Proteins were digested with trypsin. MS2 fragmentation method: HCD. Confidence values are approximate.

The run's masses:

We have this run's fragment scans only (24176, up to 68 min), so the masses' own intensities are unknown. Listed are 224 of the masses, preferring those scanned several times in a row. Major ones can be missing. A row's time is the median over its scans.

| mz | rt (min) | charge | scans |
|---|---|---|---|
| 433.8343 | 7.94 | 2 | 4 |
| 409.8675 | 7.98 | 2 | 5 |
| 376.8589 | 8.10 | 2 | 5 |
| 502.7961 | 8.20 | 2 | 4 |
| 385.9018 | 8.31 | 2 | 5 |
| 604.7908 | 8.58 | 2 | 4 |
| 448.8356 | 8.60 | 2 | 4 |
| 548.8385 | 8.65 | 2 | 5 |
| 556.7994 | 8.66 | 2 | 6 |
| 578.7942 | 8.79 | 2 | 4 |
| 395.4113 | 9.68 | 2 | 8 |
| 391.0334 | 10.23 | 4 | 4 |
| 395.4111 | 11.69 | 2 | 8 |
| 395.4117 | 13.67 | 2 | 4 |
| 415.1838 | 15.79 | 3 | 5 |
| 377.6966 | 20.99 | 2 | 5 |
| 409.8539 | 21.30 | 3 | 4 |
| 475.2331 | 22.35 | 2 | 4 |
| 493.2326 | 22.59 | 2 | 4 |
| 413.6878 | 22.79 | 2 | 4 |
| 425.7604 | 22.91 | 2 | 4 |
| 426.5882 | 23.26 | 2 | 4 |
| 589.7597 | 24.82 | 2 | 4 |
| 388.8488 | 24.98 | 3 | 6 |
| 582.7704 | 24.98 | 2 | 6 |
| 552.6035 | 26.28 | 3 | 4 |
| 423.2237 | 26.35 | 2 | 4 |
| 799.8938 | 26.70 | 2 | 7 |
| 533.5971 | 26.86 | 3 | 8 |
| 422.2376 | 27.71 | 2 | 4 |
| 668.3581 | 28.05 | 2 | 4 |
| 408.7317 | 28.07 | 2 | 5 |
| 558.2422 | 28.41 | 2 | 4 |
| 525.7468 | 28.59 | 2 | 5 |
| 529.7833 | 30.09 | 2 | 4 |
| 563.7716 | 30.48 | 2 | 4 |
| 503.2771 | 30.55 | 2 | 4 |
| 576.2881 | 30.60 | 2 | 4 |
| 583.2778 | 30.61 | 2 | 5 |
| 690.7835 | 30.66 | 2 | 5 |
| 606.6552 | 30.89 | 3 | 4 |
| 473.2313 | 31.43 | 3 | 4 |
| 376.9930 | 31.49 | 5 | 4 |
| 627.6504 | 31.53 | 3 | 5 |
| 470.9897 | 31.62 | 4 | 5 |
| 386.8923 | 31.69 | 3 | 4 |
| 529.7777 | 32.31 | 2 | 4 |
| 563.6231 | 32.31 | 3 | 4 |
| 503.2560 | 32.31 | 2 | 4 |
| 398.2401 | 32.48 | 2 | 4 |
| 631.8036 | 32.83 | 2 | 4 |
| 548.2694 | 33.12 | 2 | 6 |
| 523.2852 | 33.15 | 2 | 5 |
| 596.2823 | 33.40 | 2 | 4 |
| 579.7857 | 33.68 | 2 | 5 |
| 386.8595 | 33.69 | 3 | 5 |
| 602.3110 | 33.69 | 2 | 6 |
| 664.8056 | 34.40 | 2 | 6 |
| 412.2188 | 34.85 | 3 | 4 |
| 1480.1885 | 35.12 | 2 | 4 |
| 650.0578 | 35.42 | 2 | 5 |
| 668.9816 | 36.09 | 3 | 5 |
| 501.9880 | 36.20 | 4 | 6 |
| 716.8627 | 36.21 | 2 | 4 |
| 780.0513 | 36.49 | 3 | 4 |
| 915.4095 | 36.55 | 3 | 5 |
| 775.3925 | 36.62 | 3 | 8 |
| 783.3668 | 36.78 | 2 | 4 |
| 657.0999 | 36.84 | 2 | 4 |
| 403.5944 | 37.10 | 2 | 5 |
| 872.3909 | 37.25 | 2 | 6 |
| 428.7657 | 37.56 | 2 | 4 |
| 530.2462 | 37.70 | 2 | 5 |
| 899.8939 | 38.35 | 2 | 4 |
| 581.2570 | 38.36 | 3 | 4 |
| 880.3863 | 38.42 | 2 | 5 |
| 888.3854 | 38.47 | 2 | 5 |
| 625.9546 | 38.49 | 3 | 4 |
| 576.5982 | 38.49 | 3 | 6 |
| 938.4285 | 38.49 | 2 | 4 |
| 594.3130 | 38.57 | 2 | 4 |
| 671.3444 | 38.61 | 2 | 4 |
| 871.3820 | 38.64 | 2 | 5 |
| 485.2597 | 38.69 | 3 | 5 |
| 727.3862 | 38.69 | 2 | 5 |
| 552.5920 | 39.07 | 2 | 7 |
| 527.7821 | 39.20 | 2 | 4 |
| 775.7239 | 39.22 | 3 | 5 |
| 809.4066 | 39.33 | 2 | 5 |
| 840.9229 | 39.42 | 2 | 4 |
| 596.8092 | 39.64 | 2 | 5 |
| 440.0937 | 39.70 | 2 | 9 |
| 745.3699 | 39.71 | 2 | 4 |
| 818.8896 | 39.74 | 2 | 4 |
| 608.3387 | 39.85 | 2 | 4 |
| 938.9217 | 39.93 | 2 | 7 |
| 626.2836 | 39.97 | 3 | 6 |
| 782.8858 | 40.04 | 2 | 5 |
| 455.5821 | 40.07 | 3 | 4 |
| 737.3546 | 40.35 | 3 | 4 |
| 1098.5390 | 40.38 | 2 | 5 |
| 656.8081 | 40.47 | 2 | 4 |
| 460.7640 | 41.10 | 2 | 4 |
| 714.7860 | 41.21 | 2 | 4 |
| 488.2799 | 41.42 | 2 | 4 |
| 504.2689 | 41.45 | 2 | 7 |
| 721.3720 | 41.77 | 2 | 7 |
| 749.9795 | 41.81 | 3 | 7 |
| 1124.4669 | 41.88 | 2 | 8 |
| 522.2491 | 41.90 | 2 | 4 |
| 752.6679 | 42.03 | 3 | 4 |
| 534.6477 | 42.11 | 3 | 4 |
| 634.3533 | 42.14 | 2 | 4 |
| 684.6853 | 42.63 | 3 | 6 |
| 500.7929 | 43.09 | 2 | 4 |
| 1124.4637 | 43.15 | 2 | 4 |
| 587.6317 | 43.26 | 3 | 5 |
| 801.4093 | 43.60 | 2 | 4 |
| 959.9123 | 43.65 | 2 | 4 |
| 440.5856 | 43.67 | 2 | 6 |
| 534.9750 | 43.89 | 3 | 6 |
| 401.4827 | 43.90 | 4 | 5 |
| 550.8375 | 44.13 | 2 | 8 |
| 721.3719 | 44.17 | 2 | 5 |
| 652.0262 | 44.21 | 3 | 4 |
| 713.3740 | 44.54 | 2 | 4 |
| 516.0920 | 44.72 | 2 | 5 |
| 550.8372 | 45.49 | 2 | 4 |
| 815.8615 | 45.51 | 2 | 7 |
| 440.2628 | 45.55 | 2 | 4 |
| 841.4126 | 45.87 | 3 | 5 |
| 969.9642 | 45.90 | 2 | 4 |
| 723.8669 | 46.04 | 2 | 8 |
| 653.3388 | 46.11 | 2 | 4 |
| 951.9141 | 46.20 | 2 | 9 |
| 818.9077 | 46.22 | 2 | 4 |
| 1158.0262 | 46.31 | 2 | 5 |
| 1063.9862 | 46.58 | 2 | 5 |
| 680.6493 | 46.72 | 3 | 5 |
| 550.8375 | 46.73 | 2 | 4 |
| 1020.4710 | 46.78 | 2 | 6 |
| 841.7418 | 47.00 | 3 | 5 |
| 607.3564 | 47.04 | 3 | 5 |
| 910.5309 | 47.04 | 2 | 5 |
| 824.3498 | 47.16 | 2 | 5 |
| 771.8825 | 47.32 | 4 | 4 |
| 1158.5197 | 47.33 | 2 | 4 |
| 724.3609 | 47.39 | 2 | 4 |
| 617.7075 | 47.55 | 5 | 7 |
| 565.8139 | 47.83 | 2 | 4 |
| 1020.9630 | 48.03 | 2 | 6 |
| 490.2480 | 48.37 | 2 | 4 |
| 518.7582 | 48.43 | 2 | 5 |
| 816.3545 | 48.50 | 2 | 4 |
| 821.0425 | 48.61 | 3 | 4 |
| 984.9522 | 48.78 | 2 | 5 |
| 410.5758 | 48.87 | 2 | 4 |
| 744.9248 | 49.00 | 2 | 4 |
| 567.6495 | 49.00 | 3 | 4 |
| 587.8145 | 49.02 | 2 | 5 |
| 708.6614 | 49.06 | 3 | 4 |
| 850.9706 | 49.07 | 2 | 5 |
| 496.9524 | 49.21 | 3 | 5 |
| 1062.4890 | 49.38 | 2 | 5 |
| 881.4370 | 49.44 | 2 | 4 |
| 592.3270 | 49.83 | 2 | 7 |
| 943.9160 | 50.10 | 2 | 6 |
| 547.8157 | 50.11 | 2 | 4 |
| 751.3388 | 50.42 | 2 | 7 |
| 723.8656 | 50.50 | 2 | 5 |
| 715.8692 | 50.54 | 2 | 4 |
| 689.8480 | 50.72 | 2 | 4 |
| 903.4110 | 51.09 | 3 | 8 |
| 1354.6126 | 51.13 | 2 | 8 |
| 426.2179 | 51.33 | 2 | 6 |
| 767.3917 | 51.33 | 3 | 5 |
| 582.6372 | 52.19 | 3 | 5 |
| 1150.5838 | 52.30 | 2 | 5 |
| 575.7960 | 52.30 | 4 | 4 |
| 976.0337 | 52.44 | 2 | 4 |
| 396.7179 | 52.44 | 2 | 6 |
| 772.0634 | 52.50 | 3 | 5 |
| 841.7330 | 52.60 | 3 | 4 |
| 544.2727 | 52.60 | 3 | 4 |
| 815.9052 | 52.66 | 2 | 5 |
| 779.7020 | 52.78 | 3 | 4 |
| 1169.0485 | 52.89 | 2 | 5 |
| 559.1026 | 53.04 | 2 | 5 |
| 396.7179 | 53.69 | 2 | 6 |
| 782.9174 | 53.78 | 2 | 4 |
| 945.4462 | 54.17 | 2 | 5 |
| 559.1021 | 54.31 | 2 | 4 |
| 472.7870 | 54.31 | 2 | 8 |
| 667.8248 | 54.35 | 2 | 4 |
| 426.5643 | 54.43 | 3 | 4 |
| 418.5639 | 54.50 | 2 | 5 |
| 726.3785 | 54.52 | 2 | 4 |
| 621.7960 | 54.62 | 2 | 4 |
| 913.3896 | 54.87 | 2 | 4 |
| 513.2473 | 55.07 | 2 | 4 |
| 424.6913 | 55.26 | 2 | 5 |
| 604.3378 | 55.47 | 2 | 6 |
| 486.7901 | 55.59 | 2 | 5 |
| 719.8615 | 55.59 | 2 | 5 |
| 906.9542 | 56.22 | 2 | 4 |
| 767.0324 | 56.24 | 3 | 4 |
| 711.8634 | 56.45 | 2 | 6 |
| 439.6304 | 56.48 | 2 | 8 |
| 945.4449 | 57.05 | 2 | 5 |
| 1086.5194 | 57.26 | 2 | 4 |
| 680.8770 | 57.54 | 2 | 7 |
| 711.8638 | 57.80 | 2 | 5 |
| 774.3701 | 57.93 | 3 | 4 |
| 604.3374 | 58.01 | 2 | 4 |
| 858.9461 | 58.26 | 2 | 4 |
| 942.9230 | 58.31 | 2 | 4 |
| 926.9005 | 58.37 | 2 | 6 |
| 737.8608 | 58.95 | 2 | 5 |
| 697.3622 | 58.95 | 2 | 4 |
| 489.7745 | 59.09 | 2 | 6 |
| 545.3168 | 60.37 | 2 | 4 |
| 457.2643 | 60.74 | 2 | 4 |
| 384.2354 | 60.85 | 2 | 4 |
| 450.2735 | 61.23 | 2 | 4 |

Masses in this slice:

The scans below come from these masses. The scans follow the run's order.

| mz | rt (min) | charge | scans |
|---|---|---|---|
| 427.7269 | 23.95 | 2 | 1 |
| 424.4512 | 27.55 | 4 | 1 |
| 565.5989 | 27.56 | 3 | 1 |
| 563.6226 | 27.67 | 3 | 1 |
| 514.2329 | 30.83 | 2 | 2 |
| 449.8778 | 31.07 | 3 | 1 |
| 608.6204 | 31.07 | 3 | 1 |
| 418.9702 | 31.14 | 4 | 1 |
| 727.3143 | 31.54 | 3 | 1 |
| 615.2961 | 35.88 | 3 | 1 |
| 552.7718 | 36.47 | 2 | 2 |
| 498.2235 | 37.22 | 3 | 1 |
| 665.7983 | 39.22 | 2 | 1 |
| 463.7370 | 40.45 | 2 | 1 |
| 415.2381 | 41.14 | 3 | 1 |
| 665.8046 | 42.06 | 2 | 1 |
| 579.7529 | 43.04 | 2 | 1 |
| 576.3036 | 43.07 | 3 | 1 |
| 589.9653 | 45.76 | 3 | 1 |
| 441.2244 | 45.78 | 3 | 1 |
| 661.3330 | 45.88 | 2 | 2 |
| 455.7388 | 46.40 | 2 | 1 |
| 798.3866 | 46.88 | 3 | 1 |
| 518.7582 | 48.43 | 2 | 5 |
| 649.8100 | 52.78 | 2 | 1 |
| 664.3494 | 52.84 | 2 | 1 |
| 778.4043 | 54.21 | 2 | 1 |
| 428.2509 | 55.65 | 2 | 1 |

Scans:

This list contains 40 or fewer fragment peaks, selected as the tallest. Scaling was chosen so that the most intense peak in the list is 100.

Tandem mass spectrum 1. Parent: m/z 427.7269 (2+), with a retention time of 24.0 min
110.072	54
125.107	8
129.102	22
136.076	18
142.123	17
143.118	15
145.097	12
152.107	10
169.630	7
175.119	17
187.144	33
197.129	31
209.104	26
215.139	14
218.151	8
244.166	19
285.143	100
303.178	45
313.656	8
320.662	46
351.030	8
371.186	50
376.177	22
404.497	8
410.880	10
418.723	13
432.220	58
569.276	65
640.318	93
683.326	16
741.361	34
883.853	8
Top hit: LTAHEGAR (prob. 0.99)
Peak annotations: 285.14 (y5²⁺), 640.32 (y6), 569.28 (y5), 432.22 (y4), 110.07 (immonium H), 371.19 (y7²⁺), 320.66 (y6²⁺), 303.18 (y3), 741.36 (y7), 187.14 (a2), 197.13 (b2-H2O), 209.10 (int. AH), 175.12 (y1), 215.14 (b2), 418.72 (precursor-H2O²⁺)

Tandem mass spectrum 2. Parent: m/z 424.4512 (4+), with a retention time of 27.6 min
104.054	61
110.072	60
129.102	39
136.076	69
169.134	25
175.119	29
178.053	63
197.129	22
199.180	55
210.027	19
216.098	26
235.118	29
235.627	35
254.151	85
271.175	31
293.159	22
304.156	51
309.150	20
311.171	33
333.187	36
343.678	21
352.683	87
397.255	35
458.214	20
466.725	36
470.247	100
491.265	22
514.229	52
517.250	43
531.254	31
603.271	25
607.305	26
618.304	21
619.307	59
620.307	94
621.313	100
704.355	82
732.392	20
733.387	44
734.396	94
Top hit: NPVYGMTNNPHHTGR (prob. 0.99)
Peak annotations: 470.25 (y4), 352.68 (y6²⁺), 704.36 (y6), 136.08 (immonium Y), 104.05 (immonium M), 110.07 (immonium H), 514.23 (b5-NH3), 304.16 (y5²⁺), 517.25 (y9²⁺), 333.19 (y3), 466.73 (y8²⁺), 235.63 (y4²⁺), 311.17 (b3), 531.25 (b5), 235.12 (int. PH), 175.12 (y1), 216.10 (int. TN), 607.31 (y5), 169.13 (int. PV-CO), 293.16 (b3-H2O), 197.13 (int. PV), 343.68 (y6-H2O²⁺), 458.21 (y8-NH3²⁺)

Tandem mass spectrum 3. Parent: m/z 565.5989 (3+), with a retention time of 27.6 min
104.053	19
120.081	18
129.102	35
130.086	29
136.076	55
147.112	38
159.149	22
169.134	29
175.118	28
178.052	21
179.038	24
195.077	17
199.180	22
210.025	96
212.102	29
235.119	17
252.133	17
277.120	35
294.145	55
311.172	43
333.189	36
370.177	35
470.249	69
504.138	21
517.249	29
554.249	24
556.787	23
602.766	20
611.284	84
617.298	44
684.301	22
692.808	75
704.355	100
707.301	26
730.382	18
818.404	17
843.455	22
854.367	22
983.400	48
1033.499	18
Same neutral mass as scan 2, at another charge and at about the same time. The peaks in common include scan 2's b3, y1, y3, y4, y6 and y9²⁺.
Top hit: NPVYGMTNNPHHTGR (prob. 0.99)
Peak annotations: 704.36 (y6), 611.28 (y11²⁺), 692.81 (y12²⁺), 470.25 (y4), 136.08 (immonium Y), 294.15 (b3-NH3), 311.17 (b3), 333.19 (y3), 517.25 (y9²⁺), 212.10 (b2), 175.12 (y1), 684.30 (y12-NH3²⁺), 602.77 (y11-NH3²⁺), 104.05 (immonium M), 1033.50 (y9), 818.40 (y7), 235.12 (int. PH), 195.08 (b2-NH3)

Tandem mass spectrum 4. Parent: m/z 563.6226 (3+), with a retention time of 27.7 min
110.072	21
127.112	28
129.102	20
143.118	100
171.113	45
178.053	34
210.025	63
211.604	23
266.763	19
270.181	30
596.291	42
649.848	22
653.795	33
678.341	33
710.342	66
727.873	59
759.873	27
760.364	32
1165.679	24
Top hit: GLVLDHGTRHPDM(ox)PK (prob. 0.90)
Peak annotations: 143.12 (a2), 710.34 (y12²⁺), 727.87 (y13-CH4SO²⁺), 171.11 (b2), 596.29 (y10²⁺), 678.34 (y12-CH4SO²⁺), 653.80 (y11²⁺), 270.18 (b3), 759.87 (y13²⁺), 110.07 (immonium H), 129.10 (y1-H2O)

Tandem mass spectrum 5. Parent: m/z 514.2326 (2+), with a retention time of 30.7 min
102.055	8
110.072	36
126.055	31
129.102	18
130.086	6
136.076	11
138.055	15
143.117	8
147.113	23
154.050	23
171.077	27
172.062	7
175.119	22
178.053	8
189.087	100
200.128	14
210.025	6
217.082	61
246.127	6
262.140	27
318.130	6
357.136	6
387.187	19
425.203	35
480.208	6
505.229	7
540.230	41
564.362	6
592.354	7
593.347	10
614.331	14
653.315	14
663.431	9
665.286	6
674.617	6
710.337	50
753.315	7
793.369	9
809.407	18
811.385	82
Top hit: SETGIDYDK (prob. 0.99)
Peak annotations: 189.09 (a2), 811.39 (y7), 217.08 (b2), 710.34 (y6), 540.23 (y4), 425.20 (y3), 262.14 (y2), 147.11 (y1), 387.19 (int. TGID), 129.10 (y1-H2O), 653.32 (y5), 136.08 (immonium Y), 793.37 (y7-H2O), 102.06 (immonium E), 505.23 (precursor-H2O²⁺), 130.09 (y1-NH3), 318.13 (b3)

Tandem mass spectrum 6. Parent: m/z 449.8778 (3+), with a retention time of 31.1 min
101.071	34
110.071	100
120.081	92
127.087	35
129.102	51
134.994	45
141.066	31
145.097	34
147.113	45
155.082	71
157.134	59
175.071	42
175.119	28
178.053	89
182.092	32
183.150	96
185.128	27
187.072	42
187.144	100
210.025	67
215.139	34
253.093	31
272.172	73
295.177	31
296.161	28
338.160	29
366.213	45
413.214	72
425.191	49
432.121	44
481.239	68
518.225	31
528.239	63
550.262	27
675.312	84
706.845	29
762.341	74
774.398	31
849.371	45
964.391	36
Top hit: QALADSSFDHEK (prob. 0.99)
Peak annotations: 110.07 (immonium H), 120.08 (immonium F), 675.31 (y5), 762.34 (y6), 413.21 (y3), 481.24 (b5-H2O), 528.24 (y4), 157.13 (int. AL-CO), 129.10 (y1-H2O), 425.19 (y7²⁺), 147.11 (y1), 849.37 (y7), 366.21 (b4-H2O), 175.07 (int. SS), 187.07 (int. AD), 964.39 (y8), 101.07 (a1), 182.09 (b2-H2O), 518.23 (y9²⁺), 295.18 (b3-H2O), 253.09 (int. DH), 338.16 (y5²⁺), 296.16 (b3-NH3), 185.13 (int. AL)

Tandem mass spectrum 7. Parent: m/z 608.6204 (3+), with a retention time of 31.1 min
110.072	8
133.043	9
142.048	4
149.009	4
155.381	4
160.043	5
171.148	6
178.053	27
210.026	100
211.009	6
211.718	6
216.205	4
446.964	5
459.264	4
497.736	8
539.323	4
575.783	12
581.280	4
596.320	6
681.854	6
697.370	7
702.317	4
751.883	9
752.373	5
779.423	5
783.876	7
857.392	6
Top hit: C(cam)PGM(ox)LVGVHC(cam)THGINR (prob. 0.99)
Peak annotations: 575.78 (y10²⁺), 133.04 (a1), 751.88 (y14-CH4SO²⁺), 110.07 (immonium H), 497.74 (y8²⁺), 697.37 (y6), 783.88 (y14²⁺), 596.32 (y5), 681.85 (y12²⁺), 857.39 (y7), 459.26 (y4)

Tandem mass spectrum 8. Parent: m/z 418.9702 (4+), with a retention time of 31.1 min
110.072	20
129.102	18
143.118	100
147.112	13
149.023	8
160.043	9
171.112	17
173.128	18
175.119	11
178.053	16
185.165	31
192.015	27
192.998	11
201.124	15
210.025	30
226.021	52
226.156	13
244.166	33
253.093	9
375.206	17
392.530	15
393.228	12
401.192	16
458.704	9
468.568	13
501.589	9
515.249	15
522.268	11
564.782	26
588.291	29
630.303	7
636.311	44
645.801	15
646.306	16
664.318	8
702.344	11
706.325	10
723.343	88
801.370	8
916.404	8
Relative to scan 4, this peptide measures about 15.99 Da lighter. Recurring here: that scan's b2. Shifted by that mass, divided by the ion's charge: that scan's y10²⁺ to 588.29, y11²⁺ to 645.80, y12²⁺ to 702.34.
Top hit: GLVLDHGTRHPDMPK (prob. 0.99)
Peak annotations: 143.12 (a2), 244.17 (y2), 588.29 (y10²⁺), 110.07 (immonium H), 129.10 (y1-H2O), 375.21 (y3), 171.11 (b2), 646.31 (y11²⁺ iso1), 392.53 (y10³⁺), 645.80 (y11²⁺), 226.16 (y2-H2O), 147.11 (y1), 468.57 (y12³⁺), 702.34 (y12²⁺), 706.33 (y6-H2O), 501.59 (y13³⁺)

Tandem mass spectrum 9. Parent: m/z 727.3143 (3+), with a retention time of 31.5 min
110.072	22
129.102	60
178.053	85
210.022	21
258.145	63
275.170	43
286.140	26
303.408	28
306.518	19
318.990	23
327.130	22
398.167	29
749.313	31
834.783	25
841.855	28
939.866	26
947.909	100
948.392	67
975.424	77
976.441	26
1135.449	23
Top hit: (ac)-SGVPDNAPQHC(cam)PGTQSDDAGK (prob. 0.90)
Peak annotations: 947.91 (y18²⁺), 975.42 (y10), 258.15 (a3), 129.10 (y1-H2O), 275.17 (y3), 749.31 (y14²⁺), 841.86 (y16²⁺), 286.14 (b3), 1135.45 (y11), 327.13 (int. PDN), 110.07 (immonium H)

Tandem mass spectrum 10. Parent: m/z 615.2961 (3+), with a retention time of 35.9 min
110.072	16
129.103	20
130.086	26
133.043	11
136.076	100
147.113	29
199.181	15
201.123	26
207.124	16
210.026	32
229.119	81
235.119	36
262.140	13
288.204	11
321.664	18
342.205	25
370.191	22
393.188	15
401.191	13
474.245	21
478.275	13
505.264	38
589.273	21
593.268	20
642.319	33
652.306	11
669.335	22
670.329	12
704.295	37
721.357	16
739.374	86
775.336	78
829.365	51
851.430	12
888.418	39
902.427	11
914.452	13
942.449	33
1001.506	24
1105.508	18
Top hit: TGPHIYC(cam)IYPHGSVDK (prob. 0.99)
Peak annotations: 136.08 (immonium Y), 739.37 (y7), 829.37 (b7), 505.26 (y5), 235.12 (int. PH), 642.32 (y6), 942.45 (b8), 147.11 (y1), 130.09 (y1-NH3), 669.34 (b6), 370.19 (y7²⁺), 593.27 (int. PHGSVD), 129.10 (y1-H2O), 321.66 (y6²⁺), 1105.51 (b9), 721.36 (y7-H2O), 207.12 (int. PH-CO), 110.07 (immonium H), 393.19 (b4), 262.14 (y2), 914.45 (a8), 902.43 (y8), 133.04 (immonium C(cam))

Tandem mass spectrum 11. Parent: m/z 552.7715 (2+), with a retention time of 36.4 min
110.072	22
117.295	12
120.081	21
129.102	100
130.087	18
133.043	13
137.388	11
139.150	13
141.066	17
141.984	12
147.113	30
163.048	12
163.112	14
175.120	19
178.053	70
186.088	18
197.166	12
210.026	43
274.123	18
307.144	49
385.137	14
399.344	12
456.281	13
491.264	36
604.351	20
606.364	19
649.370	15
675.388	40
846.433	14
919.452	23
Top hit: ANDEALALC(cam)K (prob. 0.99)
Peak annotations: 129.10 (y1-H2O), 307.14 (y2), 675.39 (y6), 491.26 (y4), 147.11 (y1), 919.45 (y8), 604.35 (y5), 130.09 (y1-NH3), 186.09 (b2), 133.04 (immonium C(cam))

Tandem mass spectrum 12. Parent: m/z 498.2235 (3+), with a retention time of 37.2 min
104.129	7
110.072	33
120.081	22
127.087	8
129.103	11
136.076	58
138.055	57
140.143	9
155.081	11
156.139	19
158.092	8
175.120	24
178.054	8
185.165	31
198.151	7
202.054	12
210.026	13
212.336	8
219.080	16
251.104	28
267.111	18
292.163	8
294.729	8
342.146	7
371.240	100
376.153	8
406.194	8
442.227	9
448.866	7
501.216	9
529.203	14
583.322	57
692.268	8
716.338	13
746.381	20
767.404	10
Top hit: AM(ox)FDEHYPDPVR (prob. 0.99)
Peak annotations: 371.24 (y3), 136.08 (immonium Y), 583.32 (y5), 110.07 (immonium H), 175.12 (y1), 120.08 (immonium F), 746.38 (y6), 267.11 (int. EH), 219.08 (b2), 529.20 (int. FDEH), 155.08 (b2-CH4SO), 442.23 (y7²⁺), 158.09 (y1-NH3), 376.15 (int. YPD), 292.16 (y5²⁺)

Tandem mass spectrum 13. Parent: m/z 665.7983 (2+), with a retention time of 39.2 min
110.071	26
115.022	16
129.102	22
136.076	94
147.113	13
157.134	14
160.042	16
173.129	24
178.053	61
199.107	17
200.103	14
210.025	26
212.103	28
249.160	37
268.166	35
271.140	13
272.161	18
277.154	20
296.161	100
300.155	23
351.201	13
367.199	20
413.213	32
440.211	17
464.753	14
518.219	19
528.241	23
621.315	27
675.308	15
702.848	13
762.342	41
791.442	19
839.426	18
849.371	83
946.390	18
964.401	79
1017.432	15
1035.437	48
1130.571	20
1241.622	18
Relative to scan 6, this peptide measures about 17.03 Da lighter. Recurring here: scan 6's y1, y3, y4, y5, y6, y7, y8 and y9²⁺.
Top hit: (pyro)-QALADSSFDHEK (prob. 0.99)
Peak annotations: 296.16 (b3), 849.37 (y7), 964.40 (y8), 1035.44 (y9), 762.34 (y6), 268.17 (a3), 413.21 (y3), 110.07 (immonium H), 300.16 (int. LAD), 528.24 (y4), 129.10 (y1-H2O), 367.20 (b4), 518.22 (y9²⁺), 946.39 (y8-H2O), 675.31 (y5), 1017.43 (y9-H2O), 147.11 (y1)

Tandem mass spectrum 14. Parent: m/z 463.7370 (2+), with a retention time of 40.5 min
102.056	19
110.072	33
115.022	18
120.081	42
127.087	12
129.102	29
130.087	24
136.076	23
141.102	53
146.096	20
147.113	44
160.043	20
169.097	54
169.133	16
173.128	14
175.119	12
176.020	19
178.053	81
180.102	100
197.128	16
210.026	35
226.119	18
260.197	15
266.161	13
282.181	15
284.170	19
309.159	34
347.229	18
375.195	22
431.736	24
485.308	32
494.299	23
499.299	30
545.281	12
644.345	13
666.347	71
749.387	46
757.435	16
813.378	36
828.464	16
Top hit: LM(ox)GDFSLK (prob. 0.99)
Peak annotations: 666.35 (y6), 749.39 (y7-CH4SO), 147.11 (y1), 120.08 (immonium F), 813.38 (y7), 129.10 (y1-H2O), 130.09 (y1-NH3), 431.74 (precursor-CH4SO²⁺), 494.30 (y4), 347.23 (y3), 197.13 (b2-CH4SO), 260.20 (y2)

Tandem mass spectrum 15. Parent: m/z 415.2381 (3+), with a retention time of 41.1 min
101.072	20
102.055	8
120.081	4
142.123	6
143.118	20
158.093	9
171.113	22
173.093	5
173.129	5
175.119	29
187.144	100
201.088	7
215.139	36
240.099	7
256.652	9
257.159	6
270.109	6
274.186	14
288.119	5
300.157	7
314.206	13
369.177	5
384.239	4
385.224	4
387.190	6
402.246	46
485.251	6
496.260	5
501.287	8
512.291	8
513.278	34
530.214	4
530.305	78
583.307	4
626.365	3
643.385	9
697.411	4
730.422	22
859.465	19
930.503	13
Top hit: TIVAESLQQVR (prob. 0.99)
Peak annotations: 187.14 (a2), 530.31 (y4), 402.25 (y3), 215.14 (b2), 513.28 (y4-NH3), 175.12 (y1), 171.11 (int. VA), 730.42 (y6), 143.12 (int. VA-CO), 101.07 (immonium Q), 859.47 (y7), 274.19 (y2), 314.21 (b3), 930.50 (y8), 158.09 (y1-NH3), 643.39 (y5), 102.06 (immonium E), 512.29 (y4-H2O), 201.09 (int. AE), 300.16 (int. VAE), 257.16 (y2-NH3), 270.11 (int. AES-H2O), 387.19 (int. VAES), 173.09 (int. AE-CO), 288.12 (int. AES), 583.31 (b6-H2O), 385.22 (y3-NH3), 384.24 (y3-H2O), 626.37 (y5-NH3)

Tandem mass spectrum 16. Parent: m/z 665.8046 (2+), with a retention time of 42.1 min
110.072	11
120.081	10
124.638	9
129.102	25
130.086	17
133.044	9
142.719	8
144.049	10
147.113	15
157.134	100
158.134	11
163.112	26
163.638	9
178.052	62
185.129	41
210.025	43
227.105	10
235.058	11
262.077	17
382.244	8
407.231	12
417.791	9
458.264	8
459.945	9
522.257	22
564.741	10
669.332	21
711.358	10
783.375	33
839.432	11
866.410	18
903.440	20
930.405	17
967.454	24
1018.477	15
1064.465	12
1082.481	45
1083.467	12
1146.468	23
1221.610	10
Top hit: ALDTM(ox)NFDM(ox)IK (prob. 0.99)
Peak annotations: 157.13 (a2), 1082.48 (y9-CH4SO), 185.13 (b2), 783.38 (y6), 129.10 (y1-H2O), 967.45 (y8-CH4SO), 1146.47 (y9), 522.26 (y4), 669.33 (y5), 866.41 (y7-CH4SO), 130.09 (y1-NH3), 930.41 (y7), 147.11 (y1), 407.23 (y3), 564.74 (y9-H2O²⁺), 120.08 (immonium F), 458.26 (y4-CH4SO)

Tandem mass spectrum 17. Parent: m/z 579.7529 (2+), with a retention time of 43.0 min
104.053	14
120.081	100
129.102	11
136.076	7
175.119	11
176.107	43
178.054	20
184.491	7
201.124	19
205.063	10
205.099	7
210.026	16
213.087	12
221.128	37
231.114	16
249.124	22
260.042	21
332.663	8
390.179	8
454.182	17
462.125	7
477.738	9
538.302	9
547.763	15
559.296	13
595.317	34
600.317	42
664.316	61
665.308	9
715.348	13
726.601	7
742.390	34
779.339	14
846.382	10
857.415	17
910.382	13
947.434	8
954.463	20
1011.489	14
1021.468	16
Top hit: FTMDPIM(ox)C(cam)K (prob. 0.98)
Peak annotations: 120.08 (immonium F), 664.32 (y5), 600.32 (y5-CH4SO), 221.13 (a2), 249.12 (b2), 454.18 (y3), 231.11 (b2-H2O), 779.34 (y6), 104.05 (immonium M), 910.38 (y7), 715.35 (y6-CH4SO), 213.09 (int. DP), 129.10 (y1-H2O), 846.38 (y7-CH4SO), 390.18 (y6²⁺), 947.43 (y8-CH4SO), 332.66 (y5²⁺)

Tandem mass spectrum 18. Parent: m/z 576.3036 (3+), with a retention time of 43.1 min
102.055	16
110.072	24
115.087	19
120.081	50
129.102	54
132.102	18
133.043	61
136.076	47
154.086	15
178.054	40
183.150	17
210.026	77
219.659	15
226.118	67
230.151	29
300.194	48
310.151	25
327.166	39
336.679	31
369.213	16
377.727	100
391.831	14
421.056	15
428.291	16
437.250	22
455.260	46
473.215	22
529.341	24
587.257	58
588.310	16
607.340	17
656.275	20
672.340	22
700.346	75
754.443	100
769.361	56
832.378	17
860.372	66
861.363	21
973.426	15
Top hit: TAHYNLC(cam)LPQTKPAI (prob. 0.99)
Peak annotations: 377.73 (y7²⁺), 754.44 (y7), 700.35 (b6), 226.12 (int. PQ), 860.37 (b7), 133.04 (immonium C(cam)), 587.26 (b5), 300.19 (y3), 136.08 (immonium Y), 455.26 (int. PQTK), 327.17 (int. PQT), 230.15 (int. TK), 310.15 (b3), 529.34 (y5), 110.07 (immonium H), 473.22 (b4), 132.10 (y1), 832.38 (a7), 428.29 (y4), 369.21 (y7-NH3²⁺)

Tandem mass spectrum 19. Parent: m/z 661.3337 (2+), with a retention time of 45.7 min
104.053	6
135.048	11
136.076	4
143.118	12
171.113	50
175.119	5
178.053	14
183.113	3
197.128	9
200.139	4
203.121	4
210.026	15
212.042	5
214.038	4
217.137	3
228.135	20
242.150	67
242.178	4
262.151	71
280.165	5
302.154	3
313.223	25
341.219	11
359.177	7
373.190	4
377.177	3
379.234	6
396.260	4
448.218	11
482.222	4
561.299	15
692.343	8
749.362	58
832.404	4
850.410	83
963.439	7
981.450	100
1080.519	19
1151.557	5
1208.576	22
Top hit: IGAVMTGMIADSR (prob. 0.99)
Peak annotations: 981.45 (y9), 850.41 (y8), 262.15 (y2), 242.15 (b3), 749.36 (y7), 171.11 (b2), 313.22 (a4), 1208.58 (y12), 228.14 (int. GAV), 1080.52 (y10), 561.30 (y5), 143.12 (a2), 448.22 (y4), 341.22 (b4), 692.34 (y6), 359.18 (int. GAVM), 963.44 (y9-H2O), 104.05 (immonium M), 175.12 (y1), 1151.56 (y11), 373.19 (int. GMIA), 482.22 (y9-H2O²⁺), 832.40 (y8-H2O), 377.18 (y3), 302.15 (int. AVM)

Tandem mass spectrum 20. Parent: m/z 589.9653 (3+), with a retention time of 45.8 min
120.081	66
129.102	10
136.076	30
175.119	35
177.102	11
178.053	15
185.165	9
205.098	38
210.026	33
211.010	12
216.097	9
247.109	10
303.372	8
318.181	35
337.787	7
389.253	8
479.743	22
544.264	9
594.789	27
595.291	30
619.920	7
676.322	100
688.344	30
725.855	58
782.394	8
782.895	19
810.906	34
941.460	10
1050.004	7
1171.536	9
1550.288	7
Top hit: FGLVYTEGGRPPGFDR (prob. 0.99)
Peak annotations: 676.32 (y12²⁺), 120.08 (immonium F), 725.86 (y13²⁺), 205.10 (b2), 318.18 (b3), 175.12 (y1), 810.91 (y15²⁺), 688.34 (y6), 136.08 (immonium Y), 595.29 (y11²⁺ iso1), 594.79 (y11²⁺), 479.74 (y9²⁺), 177.10 (a2), 941.46 (y9-NH3), 544.26 (y10²⁺), 1171.54 (y11-NH3), 782.39 (y14²⁺)

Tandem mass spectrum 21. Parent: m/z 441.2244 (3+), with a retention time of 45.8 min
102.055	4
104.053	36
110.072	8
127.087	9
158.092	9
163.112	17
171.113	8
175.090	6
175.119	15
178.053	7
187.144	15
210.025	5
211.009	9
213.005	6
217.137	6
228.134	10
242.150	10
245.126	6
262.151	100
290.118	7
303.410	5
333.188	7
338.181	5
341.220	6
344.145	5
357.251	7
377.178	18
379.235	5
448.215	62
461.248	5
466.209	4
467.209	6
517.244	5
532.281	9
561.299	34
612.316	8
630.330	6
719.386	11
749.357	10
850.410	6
The same neutral mass as scan 19, at another charge and at about the same time. Shared peaks include scan 19's b4, y1, y2, y3, y4, y5, y7 and y8.
Top hit: IGAVMTGMIADSR (prob. 0.99)
Peak annotations: 262.15 (y2), 448.22 (y4), 104.05 (immonium M), 561.30 (y5), 377.18 (y3), 175.12 (y1), 242.15 (b3), 228.13 (int. GAV), 749.36 (y7), 158.09 (y1-NH3), 612.32 (b7-H2O), 171.11 (b2), 290.12 (int. MTG), 341.22 (b4), 850.41 (y8), 630.33 (b7), 245.13 (y2-NH3)

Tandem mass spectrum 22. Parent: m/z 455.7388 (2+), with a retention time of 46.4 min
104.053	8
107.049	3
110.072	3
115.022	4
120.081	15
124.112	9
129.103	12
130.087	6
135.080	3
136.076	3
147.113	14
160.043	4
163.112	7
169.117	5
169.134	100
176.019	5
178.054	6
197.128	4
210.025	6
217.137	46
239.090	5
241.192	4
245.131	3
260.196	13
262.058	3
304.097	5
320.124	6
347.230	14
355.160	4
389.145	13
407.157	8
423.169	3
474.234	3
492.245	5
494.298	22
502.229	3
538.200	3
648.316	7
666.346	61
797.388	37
Against scan 14, this peptide measures about 16.00 Da lighter. The peaks in common include scan 14's y1, y2, y3, y4 and y6. Moved by the same mass: that scan's y7 to 797.39.
Top hit: LMGDFSLK (prob. 0.99)
Peak annotations: 666.35 (y6), 217.14 (a2), 797.39 (y7), 494.30 (y4), 120.08 (immonium F), 147.11 (y1), 347.23 (y3), 260.20 (y2), 129.10 (y1-H2O), 104.05 (immonium M), 407.16 (int. GDFS), 320.12 (int. GDF), 130.09 (y1-NH3), 304.10 (int. MGD), 245.13 (b2)

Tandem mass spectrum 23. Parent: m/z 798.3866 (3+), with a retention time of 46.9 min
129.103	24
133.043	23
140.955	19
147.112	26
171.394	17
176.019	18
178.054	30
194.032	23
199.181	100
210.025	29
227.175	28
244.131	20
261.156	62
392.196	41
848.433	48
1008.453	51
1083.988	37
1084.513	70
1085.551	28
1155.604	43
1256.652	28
Top hit: LLDTNRLEEATEC(cam)SQQLMNK (prob. 0.90)
Peak annotations: 199.18 (a2), 261.16 (y2), 1008.45 (y8), 848.43 (y7), 1155.60 (b10), 392.20 (y3), 1083.99 (y18²⁺), 1256.65 (b11), 227.18 (b2), 147.11 (y1), 129.10 (y1-H2O), 133.04 (immonium C(cam)), 244.13 (y2-NH3)

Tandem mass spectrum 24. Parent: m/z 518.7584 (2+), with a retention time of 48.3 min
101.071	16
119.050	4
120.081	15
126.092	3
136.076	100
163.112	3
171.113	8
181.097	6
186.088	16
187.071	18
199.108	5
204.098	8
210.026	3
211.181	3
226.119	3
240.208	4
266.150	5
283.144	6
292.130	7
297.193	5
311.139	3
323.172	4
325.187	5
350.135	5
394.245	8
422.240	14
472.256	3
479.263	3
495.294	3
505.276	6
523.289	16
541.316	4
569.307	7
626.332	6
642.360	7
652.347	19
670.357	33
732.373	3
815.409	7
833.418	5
Top hit: TPPAGVFYQG (prob. 0.80)
Peak annotations: 136.08 (immonium Y), 670.36 (b7), 652.35 (b7-H2O), 187.07 (y2-NH3), 523.29 (b6), 101.07 (immonium Q), 186.09 (y2-H2O), 120.08 (immonium F), 422.24 (int. PPAGV), 204.10 (y2), 171.11 (a2), 292.13 (int. YQ), 569.31 (int. PPAGVF), 642.36 (a7), 815.41 (b8-H2O), 181.10 (b2-H2O), 283.14 (int. FY-CO), 505.28 (b6-H2O), 266.15 (int. PPA), 350.14 (y3-NH3), 325.19 (int. PAGV), 833.42 (b8), 199.11 (b2), 323.17 (int. PPAG), 226.12 (int. PAG), 495.29 (a6), 472.26 (int. PAGVF), 311.14 (int. FY)

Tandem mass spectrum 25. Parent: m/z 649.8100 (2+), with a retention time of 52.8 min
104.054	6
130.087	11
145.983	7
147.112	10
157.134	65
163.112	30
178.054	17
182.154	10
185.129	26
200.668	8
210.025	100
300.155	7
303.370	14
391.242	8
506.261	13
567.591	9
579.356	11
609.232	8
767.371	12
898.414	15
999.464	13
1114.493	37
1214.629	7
Against scan 16, the neutral mass is about 31.99 Da lighter. Shared peaks include that scan's b2 and y1. Shifted by that mass: scan 16's y7 to 898.41, y9 to 1114.49.
Top hit: ALDTMNFDMIK (prob. 0.99)
Peak annotations: 157.13 (a2), 1114.49 (y9), 185.13 (b2), 898.41 (y7), 999.46 (y8), 506.26 (y4), 767.37 (y6), 130.09 (y1-NH3), 147.11 (y1), 391.24 (y3), 300.16 (b3), 104.05 (immonium M)

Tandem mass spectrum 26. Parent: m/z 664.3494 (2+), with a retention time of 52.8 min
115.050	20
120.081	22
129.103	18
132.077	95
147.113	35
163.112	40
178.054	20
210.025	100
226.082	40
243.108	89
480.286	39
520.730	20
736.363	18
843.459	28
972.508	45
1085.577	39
Top hit: NQLESYIFSVK (prob. 0.50); or NQLESYLFSVK (prob. 0.50)
Peak annotations (best match): 243.11 (b2), 972.51 (y8), 226.08 (b2-NH3), 1085.58 (y9), 480.29 (y4), 147.11 (y1), 843.46 (y7), 120.08 (immonium F), 129.10 (y1-H2O)

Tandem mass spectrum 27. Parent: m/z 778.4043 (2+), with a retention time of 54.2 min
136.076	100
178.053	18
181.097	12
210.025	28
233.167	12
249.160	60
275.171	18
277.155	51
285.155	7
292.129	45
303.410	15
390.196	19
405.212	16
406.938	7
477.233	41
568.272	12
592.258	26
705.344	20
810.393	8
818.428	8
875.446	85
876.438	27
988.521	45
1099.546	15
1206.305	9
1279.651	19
Top hit: YLYQIGLIDSN(deam)GAK (prob. 0.98)
Peak annotations: 136.08 (immonium Y), 875.45 (y9), 249.16 (a2), 277.16 (b2), 988.52 (y10), 292.13 (int. YQ), 477.23 (y5), 592.26 (y6), 705.34 (y7), 1279.65 (y12), 390.20 (y4), 275.17 (y3), 405.21 (int. LYQ), 1099.55 (y11-NH3), 568.27 (b4), 818.43 (y8)

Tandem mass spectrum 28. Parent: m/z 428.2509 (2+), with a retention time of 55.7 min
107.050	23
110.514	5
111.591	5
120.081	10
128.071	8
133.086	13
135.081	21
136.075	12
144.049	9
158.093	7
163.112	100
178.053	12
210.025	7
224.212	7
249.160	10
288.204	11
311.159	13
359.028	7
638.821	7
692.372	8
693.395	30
Top hit: no confident match

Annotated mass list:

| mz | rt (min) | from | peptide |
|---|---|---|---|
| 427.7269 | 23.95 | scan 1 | LTAHEGAR |
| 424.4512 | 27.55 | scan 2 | NPVYGMTNNPHHTGR |
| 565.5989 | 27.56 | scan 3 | NPVYGMTNNPHHTGR |
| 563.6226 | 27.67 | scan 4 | GLVLDHGTRHPDM(ox)PK |
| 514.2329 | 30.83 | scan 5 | SETGIDYDK |
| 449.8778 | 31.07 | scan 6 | QALADSSFDHEK |
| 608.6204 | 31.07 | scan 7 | C(cam)PGM(ox)LVGVHC(cam)THGINR |
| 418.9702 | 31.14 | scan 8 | GLVLDHGTRHPDMPK |
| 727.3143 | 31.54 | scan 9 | (ac)-SGVPDNAPQHC(cam)PGTQSDDAGK |
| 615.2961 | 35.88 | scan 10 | TGPHIYC(cam)IYPHGSVDK |
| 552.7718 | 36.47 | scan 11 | ANDEALALC(cam)K |
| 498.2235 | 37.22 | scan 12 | AM(ox)FDEHYPDPVR |
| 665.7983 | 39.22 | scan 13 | (pyro)-QALADSSFDHEK |
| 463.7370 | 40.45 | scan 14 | LM(ox)GDFSLK |
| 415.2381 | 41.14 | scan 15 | TIVAESLQQVR |
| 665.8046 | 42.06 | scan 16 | ALDTM(ox)NFDM(ox)IK |
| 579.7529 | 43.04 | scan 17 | FTMDPIM(ox)C(cam)K |
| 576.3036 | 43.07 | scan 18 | TAHYNLC(cam)LPQTKPAI |
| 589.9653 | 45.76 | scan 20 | FGLVYTEGGRPPGFDR |
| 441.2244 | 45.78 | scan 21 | IGAVMTGMIADSR |
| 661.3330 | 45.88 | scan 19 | IGAVMTGMIADSR |
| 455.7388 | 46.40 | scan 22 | LMGDFSLK |
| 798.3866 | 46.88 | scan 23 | LLDTNRLEEATEC(cam)SQQLMNK |
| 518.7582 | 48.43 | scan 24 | TPPAGVFYQG (uncertain) |
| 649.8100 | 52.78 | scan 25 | ALDTMNFDMIK |
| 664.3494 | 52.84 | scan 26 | NQLESYIFSVK (I or L uncertain) |
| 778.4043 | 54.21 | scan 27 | YLYQIGLIDSN(deam)GAK |
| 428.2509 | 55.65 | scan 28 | no label |